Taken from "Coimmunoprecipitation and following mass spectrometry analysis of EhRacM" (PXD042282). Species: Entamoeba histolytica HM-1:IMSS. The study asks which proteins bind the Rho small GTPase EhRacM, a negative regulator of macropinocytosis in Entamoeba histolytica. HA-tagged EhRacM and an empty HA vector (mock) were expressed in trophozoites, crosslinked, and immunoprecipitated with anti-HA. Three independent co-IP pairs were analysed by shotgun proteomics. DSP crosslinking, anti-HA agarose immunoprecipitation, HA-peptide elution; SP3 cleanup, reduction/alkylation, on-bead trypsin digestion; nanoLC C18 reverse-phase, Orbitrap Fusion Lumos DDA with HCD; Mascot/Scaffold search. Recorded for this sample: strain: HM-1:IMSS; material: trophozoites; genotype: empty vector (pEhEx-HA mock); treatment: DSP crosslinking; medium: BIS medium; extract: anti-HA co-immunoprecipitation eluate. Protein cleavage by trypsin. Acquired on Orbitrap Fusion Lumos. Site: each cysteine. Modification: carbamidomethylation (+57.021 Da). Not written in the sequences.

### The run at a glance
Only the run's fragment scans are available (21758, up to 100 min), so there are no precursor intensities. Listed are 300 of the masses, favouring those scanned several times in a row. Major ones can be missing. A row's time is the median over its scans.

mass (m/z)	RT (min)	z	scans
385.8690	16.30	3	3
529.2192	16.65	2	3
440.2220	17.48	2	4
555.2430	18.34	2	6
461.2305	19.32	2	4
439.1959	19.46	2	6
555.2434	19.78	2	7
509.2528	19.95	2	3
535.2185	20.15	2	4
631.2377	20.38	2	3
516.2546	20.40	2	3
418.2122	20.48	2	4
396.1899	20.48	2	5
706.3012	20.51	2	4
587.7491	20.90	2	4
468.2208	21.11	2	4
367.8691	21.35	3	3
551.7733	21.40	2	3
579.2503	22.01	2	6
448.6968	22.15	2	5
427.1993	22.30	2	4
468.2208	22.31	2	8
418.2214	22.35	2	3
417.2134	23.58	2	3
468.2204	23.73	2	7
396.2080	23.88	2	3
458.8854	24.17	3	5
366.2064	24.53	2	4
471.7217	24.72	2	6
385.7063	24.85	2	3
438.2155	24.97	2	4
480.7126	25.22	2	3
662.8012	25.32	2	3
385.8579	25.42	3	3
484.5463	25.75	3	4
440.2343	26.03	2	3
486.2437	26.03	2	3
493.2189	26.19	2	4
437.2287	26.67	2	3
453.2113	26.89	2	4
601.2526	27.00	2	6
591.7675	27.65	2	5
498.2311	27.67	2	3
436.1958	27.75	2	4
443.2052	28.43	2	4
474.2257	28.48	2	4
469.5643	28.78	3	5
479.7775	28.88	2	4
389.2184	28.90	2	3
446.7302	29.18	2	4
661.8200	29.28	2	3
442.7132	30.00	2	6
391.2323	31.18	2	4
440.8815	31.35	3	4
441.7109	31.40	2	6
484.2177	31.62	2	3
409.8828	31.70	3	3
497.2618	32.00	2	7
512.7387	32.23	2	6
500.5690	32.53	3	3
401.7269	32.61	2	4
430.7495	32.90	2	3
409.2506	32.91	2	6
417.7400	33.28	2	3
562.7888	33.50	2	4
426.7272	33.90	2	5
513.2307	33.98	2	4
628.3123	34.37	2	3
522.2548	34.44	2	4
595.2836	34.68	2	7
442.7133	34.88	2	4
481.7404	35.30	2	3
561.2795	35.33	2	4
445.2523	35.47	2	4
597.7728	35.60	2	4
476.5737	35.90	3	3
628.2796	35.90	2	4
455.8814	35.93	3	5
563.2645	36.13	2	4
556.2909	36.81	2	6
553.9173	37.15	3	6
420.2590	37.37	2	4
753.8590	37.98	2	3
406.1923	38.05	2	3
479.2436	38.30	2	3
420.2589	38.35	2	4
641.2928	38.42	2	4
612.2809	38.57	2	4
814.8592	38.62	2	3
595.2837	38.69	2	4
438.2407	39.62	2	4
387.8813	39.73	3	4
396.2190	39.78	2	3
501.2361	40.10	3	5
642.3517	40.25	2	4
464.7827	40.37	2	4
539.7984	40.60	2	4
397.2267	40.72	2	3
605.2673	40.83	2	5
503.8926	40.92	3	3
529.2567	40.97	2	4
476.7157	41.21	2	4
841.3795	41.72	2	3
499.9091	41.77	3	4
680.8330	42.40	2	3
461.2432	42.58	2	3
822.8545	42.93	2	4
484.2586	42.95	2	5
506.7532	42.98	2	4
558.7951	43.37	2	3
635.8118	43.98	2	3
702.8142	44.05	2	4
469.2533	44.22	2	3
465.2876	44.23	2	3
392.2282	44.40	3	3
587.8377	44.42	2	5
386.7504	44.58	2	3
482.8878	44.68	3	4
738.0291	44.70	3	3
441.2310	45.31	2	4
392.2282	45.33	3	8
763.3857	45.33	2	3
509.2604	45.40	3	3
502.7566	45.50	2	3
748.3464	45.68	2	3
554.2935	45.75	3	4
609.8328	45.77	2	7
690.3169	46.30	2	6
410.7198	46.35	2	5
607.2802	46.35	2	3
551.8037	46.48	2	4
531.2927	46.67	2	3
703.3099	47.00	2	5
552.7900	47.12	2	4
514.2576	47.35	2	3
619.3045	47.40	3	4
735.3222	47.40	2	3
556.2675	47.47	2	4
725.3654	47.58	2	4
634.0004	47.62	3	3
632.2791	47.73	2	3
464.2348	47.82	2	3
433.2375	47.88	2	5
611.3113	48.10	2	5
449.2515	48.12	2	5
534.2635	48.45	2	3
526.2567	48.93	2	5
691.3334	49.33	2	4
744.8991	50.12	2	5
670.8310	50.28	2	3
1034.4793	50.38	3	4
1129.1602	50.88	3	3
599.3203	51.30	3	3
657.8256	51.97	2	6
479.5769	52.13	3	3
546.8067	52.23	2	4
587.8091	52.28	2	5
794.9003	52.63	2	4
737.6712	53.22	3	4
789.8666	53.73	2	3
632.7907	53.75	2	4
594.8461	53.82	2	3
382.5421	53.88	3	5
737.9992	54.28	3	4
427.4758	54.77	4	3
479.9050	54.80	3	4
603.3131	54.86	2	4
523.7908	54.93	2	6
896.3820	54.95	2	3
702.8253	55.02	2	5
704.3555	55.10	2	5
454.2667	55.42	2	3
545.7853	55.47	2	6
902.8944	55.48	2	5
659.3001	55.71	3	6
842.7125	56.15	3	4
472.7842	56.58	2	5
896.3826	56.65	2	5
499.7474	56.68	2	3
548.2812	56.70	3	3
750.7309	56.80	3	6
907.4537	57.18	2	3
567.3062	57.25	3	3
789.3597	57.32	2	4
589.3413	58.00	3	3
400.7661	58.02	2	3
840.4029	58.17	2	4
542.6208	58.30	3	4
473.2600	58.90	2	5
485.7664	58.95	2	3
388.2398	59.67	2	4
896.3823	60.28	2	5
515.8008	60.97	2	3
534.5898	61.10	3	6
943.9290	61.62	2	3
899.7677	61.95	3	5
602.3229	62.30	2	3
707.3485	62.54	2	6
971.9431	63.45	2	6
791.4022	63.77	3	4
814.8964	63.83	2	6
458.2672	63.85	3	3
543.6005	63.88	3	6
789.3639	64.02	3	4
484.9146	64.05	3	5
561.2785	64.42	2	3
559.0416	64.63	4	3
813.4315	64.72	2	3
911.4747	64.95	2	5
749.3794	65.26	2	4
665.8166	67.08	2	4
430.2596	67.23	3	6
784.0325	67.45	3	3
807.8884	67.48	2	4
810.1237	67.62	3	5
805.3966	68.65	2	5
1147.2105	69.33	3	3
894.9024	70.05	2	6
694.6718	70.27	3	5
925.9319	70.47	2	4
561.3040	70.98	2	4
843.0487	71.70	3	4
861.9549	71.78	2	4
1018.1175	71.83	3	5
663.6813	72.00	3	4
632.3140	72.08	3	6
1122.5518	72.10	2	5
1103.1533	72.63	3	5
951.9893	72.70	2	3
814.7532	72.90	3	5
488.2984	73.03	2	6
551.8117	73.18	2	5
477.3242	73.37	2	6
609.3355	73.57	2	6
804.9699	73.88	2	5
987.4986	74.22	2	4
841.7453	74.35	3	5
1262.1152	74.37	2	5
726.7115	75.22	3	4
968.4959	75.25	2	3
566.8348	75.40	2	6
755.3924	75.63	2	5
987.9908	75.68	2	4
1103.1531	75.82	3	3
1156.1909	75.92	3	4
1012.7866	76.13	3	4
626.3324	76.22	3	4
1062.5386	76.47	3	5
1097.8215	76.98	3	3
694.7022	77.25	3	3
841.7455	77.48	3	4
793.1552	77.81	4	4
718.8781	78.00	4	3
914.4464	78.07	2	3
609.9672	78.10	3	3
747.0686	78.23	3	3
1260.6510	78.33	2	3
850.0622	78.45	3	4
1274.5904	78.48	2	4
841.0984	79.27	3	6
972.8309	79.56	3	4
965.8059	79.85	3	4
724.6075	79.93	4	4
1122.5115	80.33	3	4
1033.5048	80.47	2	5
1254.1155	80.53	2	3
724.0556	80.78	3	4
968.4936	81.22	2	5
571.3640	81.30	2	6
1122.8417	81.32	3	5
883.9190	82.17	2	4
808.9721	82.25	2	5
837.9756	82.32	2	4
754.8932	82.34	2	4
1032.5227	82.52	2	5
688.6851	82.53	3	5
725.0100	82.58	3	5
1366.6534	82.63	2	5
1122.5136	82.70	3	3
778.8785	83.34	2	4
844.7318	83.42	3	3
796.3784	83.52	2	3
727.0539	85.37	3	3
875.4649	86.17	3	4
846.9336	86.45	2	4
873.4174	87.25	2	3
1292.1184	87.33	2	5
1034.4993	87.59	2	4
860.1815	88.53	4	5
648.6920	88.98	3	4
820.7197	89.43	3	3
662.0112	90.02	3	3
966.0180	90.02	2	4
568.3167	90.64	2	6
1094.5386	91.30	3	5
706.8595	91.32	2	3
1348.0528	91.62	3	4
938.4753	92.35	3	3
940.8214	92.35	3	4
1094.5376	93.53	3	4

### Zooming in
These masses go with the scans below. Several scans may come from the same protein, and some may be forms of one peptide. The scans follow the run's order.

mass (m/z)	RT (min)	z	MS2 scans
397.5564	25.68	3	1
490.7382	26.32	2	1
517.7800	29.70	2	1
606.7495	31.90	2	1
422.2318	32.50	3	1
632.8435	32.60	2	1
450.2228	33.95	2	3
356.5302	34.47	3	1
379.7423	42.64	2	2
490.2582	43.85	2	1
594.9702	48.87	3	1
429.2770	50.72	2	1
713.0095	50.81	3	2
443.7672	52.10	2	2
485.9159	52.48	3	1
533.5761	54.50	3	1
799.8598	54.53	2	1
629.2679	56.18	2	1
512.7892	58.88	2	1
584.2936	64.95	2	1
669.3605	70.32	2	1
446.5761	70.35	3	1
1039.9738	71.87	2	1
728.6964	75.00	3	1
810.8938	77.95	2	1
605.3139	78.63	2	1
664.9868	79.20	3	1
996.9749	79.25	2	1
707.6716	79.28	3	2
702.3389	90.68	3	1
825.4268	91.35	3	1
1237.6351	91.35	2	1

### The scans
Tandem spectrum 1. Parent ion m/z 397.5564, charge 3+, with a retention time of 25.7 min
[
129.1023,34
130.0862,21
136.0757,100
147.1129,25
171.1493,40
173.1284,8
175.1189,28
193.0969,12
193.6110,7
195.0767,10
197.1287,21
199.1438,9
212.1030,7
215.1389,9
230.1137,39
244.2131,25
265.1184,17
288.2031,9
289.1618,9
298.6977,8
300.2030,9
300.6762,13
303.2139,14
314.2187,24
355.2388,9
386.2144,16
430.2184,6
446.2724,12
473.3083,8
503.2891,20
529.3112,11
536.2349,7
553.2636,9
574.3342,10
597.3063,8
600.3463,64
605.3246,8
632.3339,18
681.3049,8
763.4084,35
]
Hits:
- VVTQYPAEKR (confidence 0.99)
Source protein: TNase-like domain-containing protein (EHI_005150, C4M0A8)
Interpreted peaks: y1 at 175.1189, y2 at 303.2139, y4 at 503.2891, y5 at 600.3463, y5++ at 300.6762, y6 at 763.4084, b2 at 199.1438, a2 at 171.1493, TQ-H2O internal at 212.1030, TQ internal at 230.1137, Imm-Y at 136.0757

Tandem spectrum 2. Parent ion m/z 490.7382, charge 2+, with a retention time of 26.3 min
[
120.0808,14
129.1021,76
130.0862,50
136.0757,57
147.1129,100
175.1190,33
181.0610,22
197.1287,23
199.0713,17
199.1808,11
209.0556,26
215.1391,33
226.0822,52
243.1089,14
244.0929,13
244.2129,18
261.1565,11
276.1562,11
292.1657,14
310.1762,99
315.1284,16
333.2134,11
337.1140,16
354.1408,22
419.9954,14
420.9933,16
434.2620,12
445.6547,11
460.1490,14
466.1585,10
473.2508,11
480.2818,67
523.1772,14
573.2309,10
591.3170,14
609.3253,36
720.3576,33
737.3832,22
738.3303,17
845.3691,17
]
Hits:
- ENQEGIYK (confidence 0.99)
Source protein: TNase-like domain-containing protein (EHI_005150, C4M0A8)
Interpreted peaks: y1 at 147.1129, y2 at 310.1762, y4 at 480.2818, y5 at 609.3253, y6 at 737.3832, b2 at 244.0929, y1-H2O at 129.1021, y1-NH3 at 130.0862, y2-H2O at 292.1657, y5-H2O at 591.3170, y6-NH3 at 720.3576, b2-H2O at 226.0822, b3-H2O at 354.1408, NQ internal at 243.1089, QEG internal at 315.1284, Imm-Y at 136.0757

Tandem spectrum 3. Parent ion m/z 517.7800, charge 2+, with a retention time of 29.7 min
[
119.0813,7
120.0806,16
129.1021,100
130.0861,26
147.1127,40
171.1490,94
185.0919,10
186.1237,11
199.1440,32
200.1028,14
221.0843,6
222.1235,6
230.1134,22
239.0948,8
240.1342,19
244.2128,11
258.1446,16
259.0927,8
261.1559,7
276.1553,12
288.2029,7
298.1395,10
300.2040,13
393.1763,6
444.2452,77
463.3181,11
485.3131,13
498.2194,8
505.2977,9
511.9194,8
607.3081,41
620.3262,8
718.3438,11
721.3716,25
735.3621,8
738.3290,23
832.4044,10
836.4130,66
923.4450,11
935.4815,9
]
Relative to scan 1, this peptide measures about 156.10 Da lighter. The peaks in common include that scan's b2. Shifted by that mass: scan 1's y2 to 147.1127 (y1 here), y5 to 444.2452 (y4 here), y6 to 607.3081 (y5 here).
Hits:
- VVTQYPAEK (confidence 0.99)
Source protein: TNase-like domain-containing protein (EHI_005150, C4M0A8)
Interpreted peaks: y1 at 147.1127, y2 at 276.1553, y4 at 444.2452, y5 at 607.3081, y6 at 735.3621, y7 at 836.4130, y8 at 935.4815, b2 at 199.1440, y1-H2O at 129.1021, y1-NH3 at 130.0861, y2-H2O at 258.1446, y6-NH3 at 718.3438, a2 at 171.1490, TQ internal at 230.1134, PAE internal at 298.1395, TQY internal at 393.1763

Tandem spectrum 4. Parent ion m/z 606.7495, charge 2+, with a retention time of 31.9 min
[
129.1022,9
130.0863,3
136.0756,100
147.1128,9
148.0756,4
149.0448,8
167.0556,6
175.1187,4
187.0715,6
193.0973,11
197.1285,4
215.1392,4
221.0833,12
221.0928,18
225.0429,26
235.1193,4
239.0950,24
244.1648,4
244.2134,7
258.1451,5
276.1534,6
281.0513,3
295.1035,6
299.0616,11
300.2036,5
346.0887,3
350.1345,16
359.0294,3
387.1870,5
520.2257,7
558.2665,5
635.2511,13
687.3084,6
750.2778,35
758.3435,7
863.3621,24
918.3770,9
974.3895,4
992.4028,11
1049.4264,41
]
Hits:
- YGEIDDDEEK (confidence 0.99)
Source protein: TNase-like domain-containing protein (EHI_005150, C4M0A8)
Interpreted peaks: y1 at 147.1128, y2 at 276.1534, y4 at 520.2257, y5 at 635.2511, y6 at 750.2778, y7 at 863.3621, y8 at 992.4028, y9 at 1049.4264, b2 at 221.0928, b3 at 350.1345, y1-H2O at 129.1022, y1-NH3 at 130.0863, y2-H2O at 258.1451, y3-H2O at 387.1870, y8-H2O at 974.3895, a2 at 193.0973, GE internal at 187.0715, DDD internal at 346.0887, Imm-Y at 136.0756

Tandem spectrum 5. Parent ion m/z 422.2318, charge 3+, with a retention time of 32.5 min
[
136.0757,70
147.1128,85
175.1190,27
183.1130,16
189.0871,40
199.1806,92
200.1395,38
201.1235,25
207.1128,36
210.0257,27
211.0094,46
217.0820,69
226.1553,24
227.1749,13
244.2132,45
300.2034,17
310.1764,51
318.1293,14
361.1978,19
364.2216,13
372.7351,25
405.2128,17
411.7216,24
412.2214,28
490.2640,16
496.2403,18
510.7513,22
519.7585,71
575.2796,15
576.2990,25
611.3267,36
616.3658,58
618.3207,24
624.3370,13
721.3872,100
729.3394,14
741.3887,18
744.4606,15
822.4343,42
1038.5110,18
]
Hits:
- LLSETPKGEYK (confidence 0.99)
Source protein: TNase-like domain-containing protein (EHI_005150, C4M0A8)
Interpreted peaks: y1 at 147.1128, y2 at 310.1764, y4 at 496.2403, y5 at 624.3370, y6 at 721.3872, y6++ at 361.1978, y7 at 822.4343, y7++ at 411.7216, y9 at 1038.5110, y9++ at 519.7585, y10++ at 576.2990, b2 at 227.1749, y9-H2O++ at 510.7513, a2 at 199.1806, LS-H2O internal at 183.1130, SE-CO internal at 189.0871, LS internal at 201.1235, SE internal at 217.0820, PK internal at 226.1553, SET internal at 318.1293, PKGE internal at 412.2214, PKGEY internal at 575.2796, Imm-Y at 136.0757

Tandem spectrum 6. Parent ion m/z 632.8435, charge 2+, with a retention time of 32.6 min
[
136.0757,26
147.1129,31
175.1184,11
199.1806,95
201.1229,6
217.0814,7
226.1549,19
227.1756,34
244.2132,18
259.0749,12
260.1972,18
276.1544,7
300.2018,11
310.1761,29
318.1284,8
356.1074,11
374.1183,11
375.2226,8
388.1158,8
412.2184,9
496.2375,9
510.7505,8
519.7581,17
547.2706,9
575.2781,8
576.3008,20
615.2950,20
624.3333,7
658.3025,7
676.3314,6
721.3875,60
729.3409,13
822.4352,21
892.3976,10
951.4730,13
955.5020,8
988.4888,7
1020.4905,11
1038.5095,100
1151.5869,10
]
Same neutral mass as scan 5, in a different charge state and at about the same time. The peaks in common include that scan's y2, y4, y5, y6, y7, y9, y9++ and y10++.
Hits:
- LLSETPKGEYK (confidence 0.99)
Source protein: TNase-like domain-containing protein (EHI_005150, C4M0A8)
Interpreted peaks: y1 at 147.1129, y2 at 310.1761, y4 at 496.2375, y5 at 624.3333, y6 at 721.3875, y7 at 822.4352, y8 at 951.4730, y9 at 1038.5095, y9++ at 519.7581, y10 at 1151.5869, y10++ at 576.3008, b2 at 227.1756, b9 at 955.5020, y9-H2O at 1020.4905, y9-H2O++ at 510.7505, a2 at 199.1806, LS internal at 201.1229, SE internal at 217.0814, PK internal at 226.1549, SET internal at 318.1284, PKGE internal at 412.2184, PKGEY internal at 575.2781, Imm-Y at 136.0757

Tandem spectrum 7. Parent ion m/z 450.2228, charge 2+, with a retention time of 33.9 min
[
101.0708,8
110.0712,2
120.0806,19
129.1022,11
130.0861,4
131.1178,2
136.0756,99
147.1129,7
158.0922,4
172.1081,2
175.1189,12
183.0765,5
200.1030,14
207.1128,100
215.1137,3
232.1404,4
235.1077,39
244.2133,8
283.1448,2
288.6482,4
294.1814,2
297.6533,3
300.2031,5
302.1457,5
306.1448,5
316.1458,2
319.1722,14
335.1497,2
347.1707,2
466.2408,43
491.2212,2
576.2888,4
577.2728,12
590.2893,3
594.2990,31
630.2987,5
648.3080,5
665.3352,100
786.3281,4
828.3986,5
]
Hits:
- AYAQFSGR (confidence 0.99)
Source protein: TNase-like domain-containing protein (EHI_005150, C4M0A8)
Interpreted peaks: y1 at 175.1189, y2 at 232.1404, y3 at 319.1722, y4 at 466.2408, y5 at 594.2990, y5++ at 297.6533, y6 at 665.3352, y7 at 828.3986, b2 at 235.1077, b3 at 306.1448, y1-NH3 at 158.0922, y2-NH3 at 215.1137, y3-NH3 at 302.1457, y5-H2O at 576.2888, y5-NH3 at 577.2728, y5-H2O++ at 288.6482, y6-NH3 at 648.3080, a2 at 207.1128, AQ-CO internal at 172.1081, AQ internal at 200.1030, AQF internal at 347.1707, Imm-Q at 101.0708, Imm-F at 120.0806, Imm-Y at 136.0756

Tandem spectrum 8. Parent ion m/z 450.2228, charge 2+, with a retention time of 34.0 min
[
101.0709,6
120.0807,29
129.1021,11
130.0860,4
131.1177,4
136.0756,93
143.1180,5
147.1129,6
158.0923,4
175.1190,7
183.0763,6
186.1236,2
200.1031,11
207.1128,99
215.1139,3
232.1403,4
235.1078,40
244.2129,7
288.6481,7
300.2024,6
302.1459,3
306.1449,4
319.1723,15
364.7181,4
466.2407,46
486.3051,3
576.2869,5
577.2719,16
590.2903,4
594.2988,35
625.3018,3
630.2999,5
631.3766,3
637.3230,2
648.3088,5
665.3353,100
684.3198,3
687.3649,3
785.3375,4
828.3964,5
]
Same precursor as scan 7 and at about the same time. The peaks in common include scan 7's b3, y1, y2, y3, y4, y5, y6 and y7.
Hits:
- AYAQFSGR (confidence 0.99)
Source protein: TNase-like domain-containing protein (EHI_005150, C4M0A8)
Interpreted peaks: y1 at 175.1190, y2 at 232.1403, y3 at 319.1723, y4 at 466.2407, y5 at 594.2988, y6 at 665.3353, y7 at 828.3964, b2 at 235.1078, b3 at 306.1449, y1-NH3 at 158.0923, y2-NH3 at 215.1139, y3-NH3 at 302.1459, y5-H2O at 576.2869, y5-NH3 at 577.2719, y5-H2O++ at 288.6481, y6-NH3 at 648.3088, a2 at 207.1128, AQ internal at 200.1031, Imm-Q at 101.0709, Imm-F at 120.0807, Imm-Y at 136.0756

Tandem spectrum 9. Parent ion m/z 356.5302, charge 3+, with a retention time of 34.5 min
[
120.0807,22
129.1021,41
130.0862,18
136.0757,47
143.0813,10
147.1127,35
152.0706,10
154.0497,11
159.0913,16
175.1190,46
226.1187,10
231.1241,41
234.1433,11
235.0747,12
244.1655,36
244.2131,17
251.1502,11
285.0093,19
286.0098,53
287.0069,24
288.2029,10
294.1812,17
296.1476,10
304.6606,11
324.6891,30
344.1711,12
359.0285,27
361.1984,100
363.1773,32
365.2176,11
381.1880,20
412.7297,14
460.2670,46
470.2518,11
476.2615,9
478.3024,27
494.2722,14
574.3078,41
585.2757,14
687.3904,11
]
Hits:
- DKHLNVWR (confidence 0.99)
Source protein: TNase-like domain-containing protein (EHI_005150, C4M0A8)
Interpreted peaks: y1 at 175.1190, y2 at 361.1984, y3 at 460.2670, y4 at 574.3078, y5 at 687.3904, y6++ at 412.7297, b3 at 381.1880, b4 at 494.2722, b5++ at 304.6606, y2-NH3 at 344.1711, b2-H2O at 226.1187, b3-H2O at 363.1773, b4-H2O at 476.2615, b5-NH3++ at 296.1476, HL internal at 251.1502, Imm-W at 159.0913

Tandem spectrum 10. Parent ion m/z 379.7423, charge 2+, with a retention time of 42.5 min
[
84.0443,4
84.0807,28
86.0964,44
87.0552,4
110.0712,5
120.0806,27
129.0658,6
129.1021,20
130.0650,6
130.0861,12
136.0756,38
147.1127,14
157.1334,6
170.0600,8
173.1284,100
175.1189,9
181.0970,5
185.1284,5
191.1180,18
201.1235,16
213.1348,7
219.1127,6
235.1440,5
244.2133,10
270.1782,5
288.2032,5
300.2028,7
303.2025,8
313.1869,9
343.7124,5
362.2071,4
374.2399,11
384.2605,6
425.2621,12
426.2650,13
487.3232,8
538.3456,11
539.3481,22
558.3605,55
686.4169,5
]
Hits:
- SIALAGVK (confidence 0.99)
Source protein: TNase-like domain-containing protein (EHI_005150, C4M0A8)
Interpreted peaks: y1 at 147.1127, y3 at 303.2025, y4 at 374.2399, y5 at 487.3232, y6 at 558.3605, b2 at 201.1235, y1-H2O at 129.1021, y1-NH3 at 130.0861, a2 at 173.1284, AG internal at 129.0658, IA-CO internal at 157.1334, IA internal at 185.1284, ALAG internal at 313.1869, Imm-K-NH3 at 84.0807, Imm-L/I at 86.0964

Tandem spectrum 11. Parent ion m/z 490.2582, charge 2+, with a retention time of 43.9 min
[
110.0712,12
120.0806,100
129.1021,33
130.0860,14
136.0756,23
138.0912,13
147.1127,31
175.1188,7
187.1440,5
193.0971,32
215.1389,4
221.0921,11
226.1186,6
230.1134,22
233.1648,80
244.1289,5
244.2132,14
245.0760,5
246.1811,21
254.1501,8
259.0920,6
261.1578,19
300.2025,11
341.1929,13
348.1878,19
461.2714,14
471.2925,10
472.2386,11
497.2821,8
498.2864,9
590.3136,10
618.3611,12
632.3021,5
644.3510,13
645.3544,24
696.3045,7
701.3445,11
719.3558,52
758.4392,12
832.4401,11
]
Hits:
- FIEELSNK (confidence 0.99)
Source protein: TNase-like domain-containing protein (EHI_005150, C4M0A8)
Interpreted peaks: y1 at 147.1127, y3 at 348.1878, y4 at 461.2714, y5 at 590.3136, y7 at 832.4401, b2 at 261.1578, b6 at 719.3558, y1-H2O at 129.1021, y1-NH3 at 130.0860, y2-NH3 at 244.1289, b6-H2O at 701.3445, a2 at 233.1648, EE internal at 259.0920, Imm-F at 120.0806

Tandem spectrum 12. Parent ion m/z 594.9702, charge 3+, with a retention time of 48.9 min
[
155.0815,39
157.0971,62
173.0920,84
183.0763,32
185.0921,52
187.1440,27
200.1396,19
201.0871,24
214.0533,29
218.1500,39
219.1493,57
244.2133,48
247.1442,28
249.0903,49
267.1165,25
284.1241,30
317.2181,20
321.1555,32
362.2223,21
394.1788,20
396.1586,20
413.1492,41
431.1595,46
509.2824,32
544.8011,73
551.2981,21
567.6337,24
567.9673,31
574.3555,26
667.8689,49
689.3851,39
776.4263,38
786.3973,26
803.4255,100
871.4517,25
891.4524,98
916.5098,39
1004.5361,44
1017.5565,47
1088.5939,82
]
Hits:
- EATM(ox)FVATINDKEVAK (confidence 0.99)
Source protein: TNase-like domain-containing protein (EHI_005150, C4M0A8)
Interpreted peaks: y2 at 218.1500, y3 at 317.2181, y5 at 574.3555, y6 at 689.3851, y7 at 803.4255, y8 at 916.5098, y9 at 1017.5565, y9++ at 509.2824, y10 at 1088.5939, y10++ at 544.8011, y12++ at 667.8689, b2 at 201.0871, y2-H2O at 200.1396, y7-NH3 at 786.3973, b2-H2O at 183.0763, b3-H2O at 284.1241, b4-H2O at 431.1595, a2 at 173.0920, FV-CO internal at 219.1493, FV internal at 247.1442, TM(ox) internal at 249.0903, M(ox)FV internal at 394.1788, TM(ox)F internal at 396.1586

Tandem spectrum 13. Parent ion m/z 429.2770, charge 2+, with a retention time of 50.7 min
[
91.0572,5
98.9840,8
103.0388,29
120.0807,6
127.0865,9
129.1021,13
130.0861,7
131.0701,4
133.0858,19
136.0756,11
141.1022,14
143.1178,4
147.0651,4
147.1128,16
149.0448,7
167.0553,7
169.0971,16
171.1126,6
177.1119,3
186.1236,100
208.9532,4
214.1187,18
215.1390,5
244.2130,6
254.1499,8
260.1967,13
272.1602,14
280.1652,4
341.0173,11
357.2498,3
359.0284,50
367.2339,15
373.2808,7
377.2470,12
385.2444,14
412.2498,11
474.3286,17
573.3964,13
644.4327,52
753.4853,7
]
Hits:
- NVAVTLIK (confidence 0.99)
Source protein: TNase-like domain-containing protein (EHI_005150, C4M0A8)
Interpreted peaks: y1 at 147.1128, y2 at 260.1967, y3 at 373.2808, y4 at 474.3286, y5 at 573.3964, y6 at 644.4327, b2 at 214.1187, y1-H2O at 129.1021, y1-NH3 at 130.0861, a2 at 186.1236, VA-CO internal at 143.1178, VA internal at 171.1126, TL internal at 215.1390, AVT-H2O internal at 254.1499, AVT internal at 272.1602, AVTL internal at 385.2444

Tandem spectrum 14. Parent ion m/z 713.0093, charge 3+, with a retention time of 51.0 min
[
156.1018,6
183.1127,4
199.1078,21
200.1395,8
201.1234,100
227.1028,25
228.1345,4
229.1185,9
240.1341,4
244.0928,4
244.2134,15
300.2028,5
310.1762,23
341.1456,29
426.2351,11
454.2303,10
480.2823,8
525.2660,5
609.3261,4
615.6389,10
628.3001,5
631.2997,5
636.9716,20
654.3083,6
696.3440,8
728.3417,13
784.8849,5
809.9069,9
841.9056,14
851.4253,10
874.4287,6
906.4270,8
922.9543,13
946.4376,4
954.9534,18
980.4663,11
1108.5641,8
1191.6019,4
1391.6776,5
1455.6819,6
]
Against scan 2, the neutral mass is about 1156.54 Da heavier. Recurring here: that scan's y2, y4 and y5.
Hits:
- DIPENIAEM(ox)KENQEGIYK (confidence 0.99)
Source protein: TNase-like domain-containing protein (EHI_005150, C4M0A8)
Interpreted peaks: y2 at 310.1762, y4 at 480.2823, y5 at 609.3261, y7 at 851.4253, y8 at 980.4663, y9 at 1108.5641, y10++ at 628.3001, y12 at 1455.6819, y12++ at 728.3417, y13++ at 784.8849, y14++ at 841.9056, y15++ at 906.4270, y16++ at 954.9534, y16+++ at 636.9716, b2 at 229.1185, y10-CH4SO at 1191.6019, y12-CH4SO at 1391.6776, y12-CH4SO++ at 696.3440, y14-CH4SO++ at 809.9069, y15-CH4SO++ at 874.4287, y16-CH4SO++ at 922.9543, y16-NH3++ at 946.4376, a2 at 201.1234, PE-CO internal at 199.1078, NI-CO internal at 200.1395, PE internal at 227.1028, NI internal at 228.1345, EN internal at 244.0928, PEN internal at 341.1456, IPEN internal at 454.2303, PENIA internal at 525.2660, PENIAE internal at 654.3083

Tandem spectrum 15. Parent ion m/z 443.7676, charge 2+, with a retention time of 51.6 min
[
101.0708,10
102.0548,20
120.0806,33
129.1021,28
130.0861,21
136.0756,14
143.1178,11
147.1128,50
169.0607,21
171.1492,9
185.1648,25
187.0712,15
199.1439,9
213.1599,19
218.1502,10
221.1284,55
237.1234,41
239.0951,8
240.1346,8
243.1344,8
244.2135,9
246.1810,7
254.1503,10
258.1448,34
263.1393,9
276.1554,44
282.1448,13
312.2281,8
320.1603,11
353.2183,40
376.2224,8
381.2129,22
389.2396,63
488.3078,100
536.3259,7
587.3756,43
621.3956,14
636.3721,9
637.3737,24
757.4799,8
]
Hits:
- EGLVVLEK (confidence 0.99)
Source protein: TNase-like domain-containing protein (EHI_005150, C4M0A8)
Interpreted peaks: y1 at 147.1128, y2 at 276.1554, y3 at 389.2396, y4 at 488.3078, y5 at 587.3756, y7 at 757.4799, b2 at 187.0712, y1-H2O at 129.1021, y1-NH3 at 130.0861, y2-H2O at 258.1448, b2-H2O at 169.0607, b3-H2O at 282.1448, b4-H2O at 381.2129, a1 at 102.0548, VV-CO internal at 171.1492, LV-CO internal at 185.1648, VV internal at 199.1439, LV internal at 213.1599, LE internal at 243.1344, LVV internal at 312.2281

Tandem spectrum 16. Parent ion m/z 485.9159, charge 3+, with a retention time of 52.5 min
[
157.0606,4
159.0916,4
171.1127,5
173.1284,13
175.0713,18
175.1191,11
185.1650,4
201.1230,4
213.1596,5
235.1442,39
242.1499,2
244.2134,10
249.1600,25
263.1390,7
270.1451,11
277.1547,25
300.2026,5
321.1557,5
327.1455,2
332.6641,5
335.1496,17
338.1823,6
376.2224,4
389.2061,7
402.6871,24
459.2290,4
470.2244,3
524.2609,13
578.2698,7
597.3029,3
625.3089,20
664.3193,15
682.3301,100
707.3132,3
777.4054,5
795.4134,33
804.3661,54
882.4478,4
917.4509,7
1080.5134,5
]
Hits:
- YVIYIPEKDCR (confidence 0.99)
Source protein: TNase-like domain-containing protein (EHI_005150, C4M0A8)
Interpreted peaks: y1 at 175.1191, y2 at 335.1496, y4 at 578.2698, y5 at 707.3132, y6 at 804.3661, y6++ at 402.6871, y7 at 917.4509, y7++ at 459.2290, y8 at 1080.5134, y9++ at 597.3029, b2 at 263.1390, b3 at 376.2224, a2 at 235.1442, PEKD internal at 470.2244
Likely interfering peptide: SSLGTWYR, 2+, precursor 485.24. Ions: b2 at 175.0713, y2 at 338.1823, y3 at 524.2609, y4 at 625.3089, y5 at 682.3301, y6 at 795.4134, y7 at 882.4478

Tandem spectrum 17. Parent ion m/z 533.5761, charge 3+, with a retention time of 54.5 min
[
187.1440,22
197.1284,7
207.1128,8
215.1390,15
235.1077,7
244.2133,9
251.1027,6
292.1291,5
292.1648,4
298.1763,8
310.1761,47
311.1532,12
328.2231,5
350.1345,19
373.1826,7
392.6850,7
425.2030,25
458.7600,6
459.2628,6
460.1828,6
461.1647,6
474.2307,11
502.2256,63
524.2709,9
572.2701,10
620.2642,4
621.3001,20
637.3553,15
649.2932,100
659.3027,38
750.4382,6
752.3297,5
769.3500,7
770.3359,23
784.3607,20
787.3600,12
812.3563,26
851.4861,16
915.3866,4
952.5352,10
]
Hits:
- TRDEFYQSFDYK (confidence 0.99)
Source protein: TNase-like domain-containing protein (EHI_005150, C4M0A8)
Interpreted peaks: y2 at 310.1761, y3 at 425.2030, y4 at 572.2701, y5 at 659.3027, y6 at 787.3600, b3 at 373.1826, b4 at 502.2256, b5 at 649.2932, b6 at 812.3563, y2-H2O at 292.1648, y6-H2O at 769.3500, y6-NH3 at 770.3359, a4 at 474.2307, a5 at 621.3001, a6 at 784.3607, SF-CO internal at 207.1128, SF internal at 235.1077, YQ internal at 292.1291, SFD internal at 350.1345
Likely interfering peptide: ITTIIVYDK, 2+, precursor 533.31. Ions: b2 at 215.1390, y4 at 524.2709, y5 at 637.3553, y6 at 750.4382, y7 at 851.4861, y8 at 952.5352

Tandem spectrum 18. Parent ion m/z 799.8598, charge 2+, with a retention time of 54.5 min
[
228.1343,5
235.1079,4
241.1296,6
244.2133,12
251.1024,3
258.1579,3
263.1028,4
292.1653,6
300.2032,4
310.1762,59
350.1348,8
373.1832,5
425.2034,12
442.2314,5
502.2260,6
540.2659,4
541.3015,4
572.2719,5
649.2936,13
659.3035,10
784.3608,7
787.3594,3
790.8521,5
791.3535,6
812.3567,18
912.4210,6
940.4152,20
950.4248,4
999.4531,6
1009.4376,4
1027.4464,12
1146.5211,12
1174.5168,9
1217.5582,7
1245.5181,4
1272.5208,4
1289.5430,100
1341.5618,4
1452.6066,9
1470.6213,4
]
The same neutral mass as scan 17, at another charge and at about the same time. The peaks in common include that scan's b4, b5, b6, y2, y3, y4, y5 and y6.
Hits:
- TRDEFYQSFDYK (confidence 0.99)
Source protein: TNase-like domain-containing protein (EHI_005150, C4M0A8)
Interpreted peaks: y2 at 310.1762, y3 at 425.2034, y4 at 572.2719, y5 at 659.3035, y6 at 787.3594, y7 at 950.4248, y10 at 1341.5618, b2 at 258.1579, b3 at 373.1832, b4 at 502.2260, b5 at 649.2936, b6 at 812.3567, b7 at 940.4152, b8 at 1027.4464, b9 at 1174.5168, b10 at 1289.5430, b11 at 1452.6066, y2-H2O at 292.1653, b2-NH3 at 241.1296, b8-H2O at 1009.4376, b10-NH3 at 1272.5208, a6 at 784.3608, a7 at 912.4210, a8 at 999.4531, a9 at 1146.5211, p-H2O++ at 790.8521, p-NH3++ at 791.3535, SF internal at 235.1079, FD internal at 263.1028, SFD internal at 350.1348

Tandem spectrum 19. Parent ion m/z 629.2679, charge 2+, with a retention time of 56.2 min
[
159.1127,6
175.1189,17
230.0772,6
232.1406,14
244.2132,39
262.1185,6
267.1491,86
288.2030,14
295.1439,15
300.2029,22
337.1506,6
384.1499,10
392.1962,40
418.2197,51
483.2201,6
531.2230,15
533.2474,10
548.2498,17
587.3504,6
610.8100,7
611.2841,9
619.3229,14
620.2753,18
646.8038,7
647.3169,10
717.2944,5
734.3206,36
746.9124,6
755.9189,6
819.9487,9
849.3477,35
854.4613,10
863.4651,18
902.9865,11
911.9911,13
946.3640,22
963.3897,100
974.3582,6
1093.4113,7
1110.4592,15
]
Hits:
- FFNDNSDWGR (confidence 0.99)
Source protein: TNase-like domain-containing protein (EHI_005150, C4M0A8)
Interpreted peaks: y1 at 175.1189, y2 at 232.1406, y3 at 418.2197, y4 at 533.2474, y5 at 620.2753, y6 at 734.3206, y7 at 849.3477, y8 at 963.3897, y9 at 1110.4592, b2 at 295.1439, y6-NH3 at 717.2944, y8-NH3 at 946.3640, a2 at 267.1491, ND internal at 230.0772, FN internal at 262.1185

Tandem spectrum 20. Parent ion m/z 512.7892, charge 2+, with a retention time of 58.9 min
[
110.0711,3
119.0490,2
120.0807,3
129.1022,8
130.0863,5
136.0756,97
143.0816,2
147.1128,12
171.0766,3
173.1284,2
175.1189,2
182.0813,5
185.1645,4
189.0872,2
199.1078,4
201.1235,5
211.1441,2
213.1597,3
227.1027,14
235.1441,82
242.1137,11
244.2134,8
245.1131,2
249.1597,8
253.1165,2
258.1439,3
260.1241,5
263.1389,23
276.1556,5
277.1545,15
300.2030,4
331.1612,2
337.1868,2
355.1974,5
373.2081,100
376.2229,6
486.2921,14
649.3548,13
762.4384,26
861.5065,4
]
Against scan 16, this peptide measures about 431.16 Da lighter. Shared peaks include scan 16's b2 and b3. Moved by the same mass: that scan's y4 to 147.1128 (y1 here), y5 to 276.1556 (y2 here), y6 to 373.2081 (y3 here), y7 to 486.2921 (y4 here), y8 to 649.3548 (y5 here).
Hits:
- YVIYIPEK (confidence 0.99)
Source protein: TNase-like domain-containing protein (EHI_005150, C4M0A8)
Interpreted peaks: y1 at 147.1128, y2 at 276.1556, y3 at 373.2081, y4 at 486.2921, y5 at 649.3548, y6 at 762.4384, y7 at 861.5065, b2 at 263.1389, b3 at 376.2229, y1-H2O at 129.1022, y1-NH3 at 130.0863, y2-H2O at 258.1439, y3-H2O at 355.1974, a2 at 235.1441, VI-CO internal at 185.1645, PE-CO internal at 199.1078, IP internal at 211.1441, VI internal at 213.1597, PE internal at 227.1027, IY-CO internal at 249.1597, IY internal at 277.1545, Imm-Y at 136.0756

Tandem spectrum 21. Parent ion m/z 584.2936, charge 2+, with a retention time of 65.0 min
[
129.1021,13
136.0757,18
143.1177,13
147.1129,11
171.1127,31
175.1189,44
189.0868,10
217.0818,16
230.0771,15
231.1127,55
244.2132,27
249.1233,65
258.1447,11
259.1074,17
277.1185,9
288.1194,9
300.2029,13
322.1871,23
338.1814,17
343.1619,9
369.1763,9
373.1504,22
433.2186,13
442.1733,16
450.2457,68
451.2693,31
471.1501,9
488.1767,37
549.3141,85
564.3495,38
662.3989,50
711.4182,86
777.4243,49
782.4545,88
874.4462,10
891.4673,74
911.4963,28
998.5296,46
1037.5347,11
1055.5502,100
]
Hits:
- EFNDLVQFR (confidence 0.99)
Source protein: TNase-like domain-containing protein (EHI_005150, C4M0A8)
Interpreted peaks: y1 at 175.1189, y2 at 322.1871, y3 at 450.2457, y4 at 549.3141, y5 at 662.3989, y6 at 777.4243, y7 at 891.4673, b2 at 277.1185, y3-NH3 at 433.2186, y7-NH3 at 874.4462, b2-H2O at 259.1074, b3-H2O at 373.1504, b4-H2O at 488.1767, a2 at 249.1233, ND internal at 230.0771, NDL internal at 343.1619
Likely interfering peptide: LGSEAFIIYR, 2+, precursor 584.82. Ions: b2 at 171.1127, b3 at 258.1447, y2 at 338.1814, y3 at 451.2693, y4 at 564.3495, y5 at 711.4182, y6 at 782.4545, y7 at 911.4963, y8 at 998.5296, y9 at 1055.5502

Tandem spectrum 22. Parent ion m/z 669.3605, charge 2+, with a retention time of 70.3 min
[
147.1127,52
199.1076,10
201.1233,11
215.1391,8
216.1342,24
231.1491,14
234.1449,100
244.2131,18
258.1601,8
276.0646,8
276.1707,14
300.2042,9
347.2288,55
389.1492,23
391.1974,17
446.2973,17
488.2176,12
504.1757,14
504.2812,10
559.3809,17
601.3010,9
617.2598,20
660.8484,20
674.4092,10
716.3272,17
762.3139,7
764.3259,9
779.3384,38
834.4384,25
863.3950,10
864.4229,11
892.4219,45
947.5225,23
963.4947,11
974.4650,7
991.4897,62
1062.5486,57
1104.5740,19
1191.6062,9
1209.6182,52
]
Hits:
- KFDLCDLVLSK (confidence 0.99)
Source protein: TNase-like domain-containing protein (EHI_005150, C4M0A8)
Interpreted peaks: y1 at 147.1127, y2 at 234.1449, y3 at 347.2288, y4 at 446.2973, y5 at 559.3809, y6 at 674.4092, y7 at 834.4384, y8 at 947.5225, y9 at 1062.5486, y10 at 1209.6182, b2 at 276.1707, b3 at 391.1974, b4 at 504.2812, b6 at 779.3384, b7 at 892.4219, b8 at 991.4897, b9 at 1104.5740, b10 at 1191.6062, y2-H2O at 216.1342, b2-H2O at 258.1601, b6-NH3 at 762.3139, b8-NH3 at 974.4650, a7 at 864.4229, a8 at 963.4947, p-NH3++ at 660.8484, LS internal at 201.1233, CD internal at 276.0646, DLC internal at 389.1492, CDLV internal at 488.2176, DLCD internal at 504.1757

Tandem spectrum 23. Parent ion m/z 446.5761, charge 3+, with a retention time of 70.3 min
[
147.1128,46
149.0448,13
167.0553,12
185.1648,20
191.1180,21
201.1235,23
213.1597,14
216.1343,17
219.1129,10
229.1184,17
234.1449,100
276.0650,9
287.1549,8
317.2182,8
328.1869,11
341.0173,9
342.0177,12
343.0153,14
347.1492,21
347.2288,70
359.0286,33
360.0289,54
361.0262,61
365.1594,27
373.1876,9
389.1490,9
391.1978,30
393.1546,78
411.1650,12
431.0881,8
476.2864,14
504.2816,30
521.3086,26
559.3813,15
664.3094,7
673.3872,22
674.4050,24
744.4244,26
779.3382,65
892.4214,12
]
The same neutral mass as scan 22, in a different charge state and at about the same time. The peaks in common include scan 22's b4, b6, b7, y1, y2, y3, y5 and y6.
Hits:
- KFDLCDLVLSK (confidence 0.99)
Source protein: TNase-like domain-containing protein (EHI_005150, C4M0A8)
Interpreted peaks: y1 at 147.1128, y2 at 234.1449, y3 at 347.2288, y5 at 559.3813, y6 at 674.4050, b3 at 391.1978, b4 at 504.2816, b5 at 664.3094, b6 at 779.3382, b7 at 892.4214, y2-H2O at 216.1343, b3-H2O at 373.1876, a4 at 476.2864, LV-CO internal at 185.1648, LS internal at 201.1235, LV internal at 213.1597, DL internal at 229.1184, CD internal at 276.0650, DLV internal at 328.1869, DLC internal at 389.1490

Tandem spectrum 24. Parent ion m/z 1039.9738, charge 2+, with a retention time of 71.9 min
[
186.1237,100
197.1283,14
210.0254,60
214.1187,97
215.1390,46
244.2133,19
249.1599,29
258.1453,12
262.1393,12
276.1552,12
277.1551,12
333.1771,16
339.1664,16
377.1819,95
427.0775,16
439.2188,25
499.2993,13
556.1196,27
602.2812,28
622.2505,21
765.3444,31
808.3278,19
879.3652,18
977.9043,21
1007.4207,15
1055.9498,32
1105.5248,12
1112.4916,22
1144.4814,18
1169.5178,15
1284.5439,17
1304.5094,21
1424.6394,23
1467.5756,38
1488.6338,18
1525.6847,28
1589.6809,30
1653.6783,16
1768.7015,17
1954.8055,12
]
Hits:
- NVYITGFDGSM(ox)IYYYEK (confidence 0.99)
Source protein: TNase-like domain-containing protein (EHI_005150, C4M0A8)
Interpreted peaks: y2 at 276.1552, y3 at 439.2188, y4 at 602.2812, y5 at 765.3444, y8 at 1112.4916, y9 at 1169.5178, y10 at 1284.5439, y12 at 1488.6338, y13 at 1589.6809, b2 at 214.1187, b3 at 377.1819, y2-H2O at 258.1453, y9-CH4SO at 1105.5248, y12-CH4SO at 1424.6394, y13-CH4SO at 1525.6847, a2 at 186.1237, IT-H2O internal at 197.1283, IT internal at 215.1390, YI-CO internal at 249.1599, YI internal at 277.1551

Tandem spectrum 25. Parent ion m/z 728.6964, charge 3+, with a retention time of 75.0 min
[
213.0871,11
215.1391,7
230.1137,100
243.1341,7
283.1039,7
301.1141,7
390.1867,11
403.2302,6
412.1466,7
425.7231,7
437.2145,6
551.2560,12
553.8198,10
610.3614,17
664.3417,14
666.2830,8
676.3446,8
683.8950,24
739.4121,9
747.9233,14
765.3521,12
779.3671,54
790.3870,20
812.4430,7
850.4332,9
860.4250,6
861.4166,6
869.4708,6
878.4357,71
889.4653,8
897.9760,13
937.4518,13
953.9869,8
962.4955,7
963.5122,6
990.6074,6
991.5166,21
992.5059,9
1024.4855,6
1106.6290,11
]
Hits:
- ESIKDVFLNNSFNCIVER (confidence 0.90)
Source protein: TNase-like domain-containing protein (EHI_005150, C4M0A8)
Interpreted peaks: y3 at 403.2302, y5 at 676.3446, y6 at 790.3870, y7 at 937.4518, y8 at 1024.4855

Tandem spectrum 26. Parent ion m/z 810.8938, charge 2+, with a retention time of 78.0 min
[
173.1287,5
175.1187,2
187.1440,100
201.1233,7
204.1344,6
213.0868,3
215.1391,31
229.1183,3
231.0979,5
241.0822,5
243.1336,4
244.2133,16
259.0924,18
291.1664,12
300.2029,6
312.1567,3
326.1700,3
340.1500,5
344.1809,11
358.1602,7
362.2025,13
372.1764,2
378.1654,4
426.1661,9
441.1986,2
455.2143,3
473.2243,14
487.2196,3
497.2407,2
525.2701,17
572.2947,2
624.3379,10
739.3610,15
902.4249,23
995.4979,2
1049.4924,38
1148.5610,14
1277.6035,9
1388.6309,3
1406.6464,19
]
Hits:
- TIEEVFYDVYASGK (confidence 0.99)
Source protein: TNase-like domain-containing protein (EHI_005150, C4M0A8)
Interpreted peaks: y2 at 204.1344, y3 at 291.1664, y4 at 362.2025, y5 at 525.2701, y6 at 624.3379, y7 at 739.3610, y8 at 902.4249, y9 at 1049.4924, y10 at 1148.5610, y11 at 1277.6035, y12 at 1406.6464, b2 at 215.1391, b3 at 344.1809, b4 at 473.2243, b5 at 572.2947, y12-H2O at 1388.6309, b3-H2O at 326.1700, b4-H2O at 455.2143, a2 at 187.1440, EV-CO internal at 201.1233, EV internal at 229.1183, EE-CO internal at 231.0979, EE-H2O internal at 241.0822, IE internal at 243.1336, EE internal at 259.0924, EEV-H2O internal at 340.1500, EEV internal at 358.1602, IEE internal at 372.1764, YDV internal at 378.1654, FYD internal at 426.1661

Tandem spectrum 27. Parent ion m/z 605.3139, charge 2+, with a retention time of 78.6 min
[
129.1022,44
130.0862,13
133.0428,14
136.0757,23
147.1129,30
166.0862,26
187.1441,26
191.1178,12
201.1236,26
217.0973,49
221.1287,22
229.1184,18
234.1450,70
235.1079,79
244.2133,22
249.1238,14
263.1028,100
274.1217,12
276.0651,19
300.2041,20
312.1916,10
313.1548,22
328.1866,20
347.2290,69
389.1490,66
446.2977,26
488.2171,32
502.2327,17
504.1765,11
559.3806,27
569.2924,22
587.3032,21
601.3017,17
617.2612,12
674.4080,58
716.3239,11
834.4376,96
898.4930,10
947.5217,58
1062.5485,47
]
Against scan 22, the neutral mass is about 128.09 Da lighter. Recurring here: that scan's y2, y3, y4, y5, y6, y7, y8 and y9. Moved by the same mass: that scan's b3 to 263.1028 (b2 here).
Hits:
- FDLCDLVLSK (confidence 0.99)
Source protein: TNase-like domain-containing protein (EHI_005150, C4M0A8)
Interpreted peaks: y1 at 147.1129, y2 at 234.1450, y3 at 347.2290, y4 at 446.2977, y5 at 559.3806, y6 at 674.4080, y7 at 834.4376, y8 at 947.5217, y9 at 1062.5485, b2 at 263.1028, y1-H2O at 129.1022, y1-NH3 at 130.0862, a2 at 235.1079, LS internal at 201.1236, DL internal at 229.1184, LC internal at 274.1217, CD internal at 276.0651, DLV internal at 328.1866, DLC internal at 389.1490, CDLV internal at 488.2171, LCDL internal at 502.2327, DLCD internal at 504.1765, Imm-C(cam) at 133.0428

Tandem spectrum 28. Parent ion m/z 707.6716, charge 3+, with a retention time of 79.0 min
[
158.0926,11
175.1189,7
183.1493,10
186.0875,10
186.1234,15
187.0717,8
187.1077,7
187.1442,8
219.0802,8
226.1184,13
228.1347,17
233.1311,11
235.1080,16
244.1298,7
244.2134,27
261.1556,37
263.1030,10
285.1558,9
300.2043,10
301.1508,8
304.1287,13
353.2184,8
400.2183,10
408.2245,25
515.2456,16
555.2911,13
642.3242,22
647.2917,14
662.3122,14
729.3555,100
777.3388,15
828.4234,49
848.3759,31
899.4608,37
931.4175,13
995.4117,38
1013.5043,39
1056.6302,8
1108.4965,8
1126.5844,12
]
Hits:
- GKDVDFDAM(ox)INAVSSFFNK (confidence 0.99)
Source protein: TNase-like domain-containing protein (EHI_005150, C4M0A8)
Interpreted peaks: y2 at 261.1556, y3 at 408.2245, y4 at 555.2911, y5 at 642.3242, y6 at 729.3555, y7 at 828.4234, y8 at 899.4608, y9 at 1013.5043, y10 at 1126.5844, b2 at 186.1234, b3 at 301.1508, b4 at 400.2183, b5 at 515.2456, b6 at 662.3122, b7 at 777.3388, b8 at 848.3759, b9 at 995.4117, b10 at 1108.4965, b12++ at 647.2917, y2-NH3 at 244.1298, b9-CH4SO at 931.4175, NA-CO internal at 158.0926, NA internal at 186.0875, DA internal at 187.0717, VS internal at 187.1077, AM(ox) internal at 219.0802, IN internal at 228.1347, SF internal at 235.1080, DF internal at 263.1030, NAV internal at 285.1558

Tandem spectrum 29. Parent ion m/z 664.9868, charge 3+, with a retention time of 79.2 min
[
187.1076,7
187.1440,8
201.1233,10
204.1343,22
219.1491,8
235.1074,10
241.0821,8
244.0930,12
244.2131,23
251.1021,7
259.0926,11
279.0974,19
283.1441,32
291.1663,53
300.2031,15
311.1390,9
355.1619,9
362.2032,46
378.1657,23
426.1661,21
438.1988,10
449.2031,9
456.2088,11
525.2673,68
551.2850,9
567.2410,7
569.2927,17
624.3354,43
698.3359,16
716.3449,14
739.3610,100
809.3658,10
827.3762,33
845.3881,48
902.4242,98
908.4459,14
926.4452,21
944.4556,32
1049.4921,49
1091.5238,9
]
Compared with scan 26, the neutral mass is about 372.17 Da heavier. Shared peaks include scan 26's y2, y3, y4, y5, y6, y7, y8 and y9. Moved by the same mass: scan 26's b3 to 716.3449 (b6 here), b4 to 845.3881 (b7 here), b5 to 944.4556 (b8 here).
Hits:
- EDKTIEEVFYDVYASGK (confidence 0.99)
Source protein: TNase-like domain-containing protein (EHI_005150, C4M0A8)
Interpreted peaks: y2 at 204.1343, y3 at 291.1663, y4 at 362.2032, y5 at 525.2673, y6 at 624.3354, y7 at 739.3610, y8 at 902.4242, y9 at 1049.4921, b6 at 716.3449, b7 at 845.3881, b8 at 944.4556, b9 at 1091.5238, y2-NH3 at 187.1076, b3-H2O at 355.1619, b4-H2O at 456.2088, b5-H2O at 569.2927, b6-H2O at 698.3359, b7-H2O at 827.3762, b8-H2O at 926.4452, YA internal at 235.1074, EE-H2O internal at 241.0821, YD-CO internal at 251.1021, EE internal at 259.0926, YD internal at 279.0974, FY-CO internal at 283.1441, FY internal at 311.1390, YDV internal at 378.1657, FYD internal at 426.1661, DVYA internal at 449.2031

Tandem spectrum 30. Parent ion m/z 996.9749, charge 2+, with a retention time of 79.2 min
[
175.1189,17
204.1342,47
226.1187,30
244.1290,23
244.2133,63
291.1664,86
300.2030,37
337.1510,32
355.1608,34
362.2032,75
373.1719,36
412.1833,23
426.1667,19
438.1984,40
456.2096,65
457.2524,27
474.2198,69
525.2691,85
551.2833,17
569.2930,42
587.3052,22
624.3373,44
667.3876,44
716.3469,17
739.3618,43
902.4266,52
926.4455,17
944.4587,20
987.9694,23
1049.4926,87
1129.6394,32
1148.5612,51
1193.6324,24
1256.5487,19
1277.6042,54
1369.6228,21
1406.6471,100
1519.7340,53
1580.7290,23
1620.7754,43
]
The same neutral mass as scan 29, at another charge and at about the same time. The peaks in common include that scan's y2, y3, y4, y5, y6, y7, y8 and y9.
Hits:
- EDKTIEEVFYDVYASGK (confidence 0.99)
Source protein: TNase-like domain-containing protein (EHI_005150, C4M0A8)
Interpreted peaks: y2 at 204.1342, y3 at 291.1664, y4 at 362.2032, y5 at 525.2691, y6 at 624.3373, y7 at 739.3618, y8 at 902.4266, y9 at 1049.4926, y10 at 1148.5612, y11 at 1277.6042, y12 at 1406.6471, y13 at 1519.7340, y14 at 1620.7754, b3 at 373.1719, b4 at 474.2198, b5 at 587.3052, b6 at 716.3469, b8 at 944.4587, b11 at 1369.6228, b3-H2O at 355.1608, b4-H2O at 456.2096, b5-H2O at 569.2930, b8-H2O at 926.4455, p-H2O++ at 987.9694, DK internal at 244.1290, FYD internal at 426.1667

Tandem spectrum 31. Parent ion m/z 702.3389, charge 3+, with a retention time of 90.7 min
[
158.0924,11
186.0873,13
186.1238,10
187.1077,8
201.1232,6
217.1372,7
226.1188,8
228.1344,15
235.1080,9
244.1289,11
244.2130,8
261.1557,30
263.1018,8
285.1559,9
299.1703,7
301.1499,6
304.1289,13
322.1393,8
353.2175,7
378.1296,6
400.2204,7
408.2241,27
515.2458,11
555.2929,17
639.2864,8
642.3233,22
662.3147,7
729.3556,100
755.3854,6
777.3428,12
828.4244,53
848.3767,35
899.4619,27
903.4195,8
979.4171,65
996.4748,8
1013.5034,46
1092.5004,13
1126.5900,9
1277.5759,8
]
Relative to scan 28, this peptide measures about 16.00 Da lighter. Shared peaks include that scan's y3, y4, y5, y6, y7, y8, y9 and y10. Moved by the same mass: that scan's b9 to 979.4171, b10 to 1092.5004.
Hits:
- GKDVDFDAMINAVSSFFNK (confidence 0.99)
Source protein: TNase-like domain-containing protein (EHI_005150, C4M0A8)
Interpreted peaks: y2 at 261.1557, y3 at 408.2241, y4 at 555.2929, y5 at 642.3233, y6 at 729.3556, y7 at 828.4244, y8 at 899.4619, y9 at 1013.5034, y10 at 1126.5900, b2 at 186.1238, b3 at 301.1499, b4 at 400.2204, b5 at 515.2458, b6 at 662.3147, b7 at 777.3428, b8 at 848.3767, b9 at 979.4171, b10 at 1092.5004, b12 at 1277.5759, y2-NH3 at 244.1289, y9-NH3 at 996.4748, NA-CO internal at 158.0924, NA internal at 186.0873, VS internal at 187.1077, IN internal at 228.1344, SF internal at 235.1080, DF internal at 263.1018, NAV internal at 285.1559, INA internal at 299.1703, SSF-H2O internal at 304.1289, SSF internal at 322.1393, DFD internal at 378.1296

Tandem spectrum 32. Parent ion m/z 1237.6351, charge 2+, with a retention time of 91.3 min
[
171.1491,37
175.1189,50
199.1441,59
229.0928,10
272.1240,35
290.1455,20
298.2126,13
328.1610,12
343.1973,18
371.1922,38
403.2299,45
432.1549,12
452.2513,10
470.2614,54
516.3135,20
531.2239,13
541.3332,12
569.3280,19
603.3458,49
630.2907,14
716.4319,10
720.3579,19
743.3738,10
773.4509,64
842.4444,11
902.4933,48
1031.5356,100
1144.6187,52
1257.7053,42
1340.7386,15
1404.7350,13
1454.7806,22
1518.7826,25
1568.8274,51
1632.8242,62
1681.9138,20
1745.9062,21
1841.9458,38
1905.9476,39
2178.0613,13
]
Hits:
- VVVGDVCINNM(ox)LIEEGLSILDR (confidence 0.99)
Source protein: TNase-like domain-containing protein (EHI_005150, C4M0A8)
Interpreted peaks: y1 at 175.1189, y2 at 290.1455, y3 at 403.2299, y4 at 516.3135, y5 at 603.3458, y6 at 716.4319, y7 at 773.4509, y8 at 902.4933, y9 at 1031.5356, y10 at 1144.6187, y11 at 1257.7053, y12 at 1404.7350, y13 at 1518.7826, y14 at 1632.8242, y15 at 1745.9062, y16 at 1905.9476, b2 at 199.1441, b3 at 298.2126, b5 at 470.2614, b6 at 569.3280, b8 at 842.4444, y12-CH4SO at 1340.7386, y13-CH4SO at 1454.7806, y14-CH4SO at 1568.8274, y15-CH4SO at 1681.9138, y16-CH4SO at 1841.9458, b5-H2O at 452.2513, a2 at 171.1491, a6 at 541.3332, NN internal at 229.0928, VGD internal at 272.1240, VVGD internal at 371.1922, GDVC internal at 432.1549

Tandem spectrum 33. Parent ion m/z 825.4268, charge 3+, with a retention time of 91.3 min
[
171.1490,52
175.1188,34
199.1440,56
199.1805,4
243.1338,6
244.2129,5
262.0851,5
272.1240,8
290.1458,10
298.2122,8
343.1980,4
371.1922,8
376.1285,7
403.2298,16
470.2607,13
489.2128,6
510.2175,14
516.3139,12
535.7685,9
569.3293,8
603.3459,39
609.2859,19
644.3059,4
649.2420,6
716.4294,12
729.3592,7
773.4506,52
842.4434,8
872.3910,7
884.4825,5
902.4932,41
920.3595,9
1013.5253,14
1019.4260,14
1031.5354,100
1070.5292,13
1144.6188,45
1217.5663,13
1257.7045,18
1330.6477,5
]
Same neutral mass as scan 32, in a different charge state and at about the same time. The peaks in common include that scan's y4, y5, y6, y7, y8, y9, y10 and y11.
Hits:
- VVVGDVCINNM(ox)LIEEGLSILDR (confidence 0.99)
Source protein: TNase-like domain-containing protein (EHI_005150, C4M0A8)
Interpreted peaks: y1 at 175.1188, y2 at 290.1458, y3 at 403.2298, y4 at 516.3139, y5 at 603.3459, y6 at 716.4294, y7 at 773.4506, y8 at 902.4932, y9 at 1031.5354, y10 at 1144.6188, y11 at 1257.7045, b2 at 199.1440, b3 at 298.2122, b5 at 470.2607, b6 at 569.3293, b7 at 729.3592, b8 at 842.4434, b10 at 1070.5292, b11 at 1217.5663, b12 at 1330.6477, y8-H2O at 884.4825, y9-H2O at 1013.5253, a2 at 171.1490, IE internal at 243.1338, NM(ox) internal at 262.0851, VGD internal at 272.1240, VVGD internal at 371.1922, NNM(ox) internal at 376.1285, INNM(ox) internal at 489.2128

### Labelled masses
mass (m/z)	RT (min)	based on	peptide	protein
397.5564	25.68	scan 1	VVTQYPAEKR	TNase-like domain-containing protein (C4M0A8)
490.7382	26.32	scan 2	ENQEGIYK	TNase-like domain-containing protein (C4M0A8)
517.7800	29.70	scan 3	VVTQYPAEK	TNase-like domain-containing protein (C4M0A8)
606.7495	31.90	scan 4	YGEIDDDEEK	TNase-like domain-containing protein (C4M0A8)
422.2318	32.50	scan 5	LLSETPKGEYK	TNase-like domain-containing protein (C4M0A8)
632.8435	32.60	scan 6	LLSETPKGEYK	TNase-like domain-containing protein (C4M0A8)
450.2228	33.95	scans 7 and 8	AYAQFSGR	TNase-like domain-containing protein (C4M0A8)
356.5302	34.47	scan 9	DKHLNVWR	TNase-like domain-containing protein (C4M0A8)
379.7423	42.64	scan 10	SIALAGVK	TNase-like domain-containing protein (C4M0A8)
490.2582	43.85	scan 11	FIEELSNK	TNase-like domain-containing protein (C4M0A8)
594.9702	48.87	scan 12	EATM(ox)FVATINDKEVAK	TNase-like domain-containing protein (C4M0A8)
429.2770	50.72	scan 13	NVAVTLIK	TNase-like domain-containing protein (C4M0A8)
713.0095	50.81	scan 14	DIPENIAEM(ox)KENQEGIYK	TNase-like domain-containing protein (C4M0A8)
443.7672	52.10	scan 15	EGLVVLEK	TNase-like domain-containing protein (C4M0A8)
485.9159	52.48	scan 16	YVIYIPEKDCR	TNase-like domain-containing protein (C4M0A8)
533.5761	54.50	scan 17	TRDEFYQSFDYK	TNase-like domain-containing protein (C4M0A8)
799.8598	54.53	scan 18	TRDEFYQSFDYK	TNase-like domain-containing protein (C4M0A8)
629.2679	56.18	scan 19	FFNDNSDWGR	TNase-like domain-containing protein (C4M0A8)
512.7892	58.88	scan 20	YVIYIPEK	TNase-like domain-containing protein (C4M0A8)
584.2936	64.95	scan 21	EFNDLVQFR	TNase-like domain-containing protein (C4M0A8)
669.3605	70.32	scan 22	KFDLCDLVLSK	TNase-like domain-containing protein (C4M0A8)
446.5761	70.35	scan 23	KFDLCDLVLSK	TNase-like domain-containing protein (C4M0A8)
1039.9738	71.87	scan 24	NVYITGFDGSM(ox)IYYYEK	TNase-like domain-containing protein (C4M0A8)
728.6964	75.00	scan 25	ESIKDVFLNNSFNCIVER	TNase-like domain-containing protein (C4M0A8)
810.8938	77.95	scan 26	TIEEVFYDVYASGK	TNase-like domain-containing protein (C4M0A8)
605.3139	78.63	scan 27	FDLCDLVLSK	TNase-like domain-containing protein (C4M0A8)
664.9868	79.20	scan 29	EDKTIEEVFYDVYASGK	TNase-like domain-containing protein (C4M0A8)
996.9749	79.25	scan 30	EDKTIEEVFYDVYASGK	TNase-like domain-containing protein (C4M0A8)
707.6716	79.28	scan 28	GKDVDFDAM(ox)INAVSSFFNK	TNase-like domain-containing protein (C4M0A8)
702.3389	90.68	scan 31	GKDVDFDAMINAVSSFFNK	TNase-like domain-containing protein (C4M0A8)
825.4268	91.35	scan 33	VVVGDVCINNM(ox)LIEEGLSILDR	TNase-like domain-containing protein (C4M0A8)
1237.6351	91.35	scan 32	VVVGDVCINNM(ox)LIEEGLSILDR	TNase-like domain-containing protein (C4M0A8)

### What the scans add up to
- Scans 1, 2, 3, 4, 5, 6, 7, 8, 9, 10, 11, 12, 13, 14, 15, 16, 17, 18, 19, 20, 21, 22, 23, 24, 25, 26, 27, 28, 29, 30, 31, 32 and 33: 26 peptides of TNase-like domain-containing protein (EHI_005150, C4M0A8). These scans cover residues 386-394, 421-476, 479-506, 513-523, 582-618, 651-667, 673-680, 752-759, 764-830 and 841-858 of its 861 residues.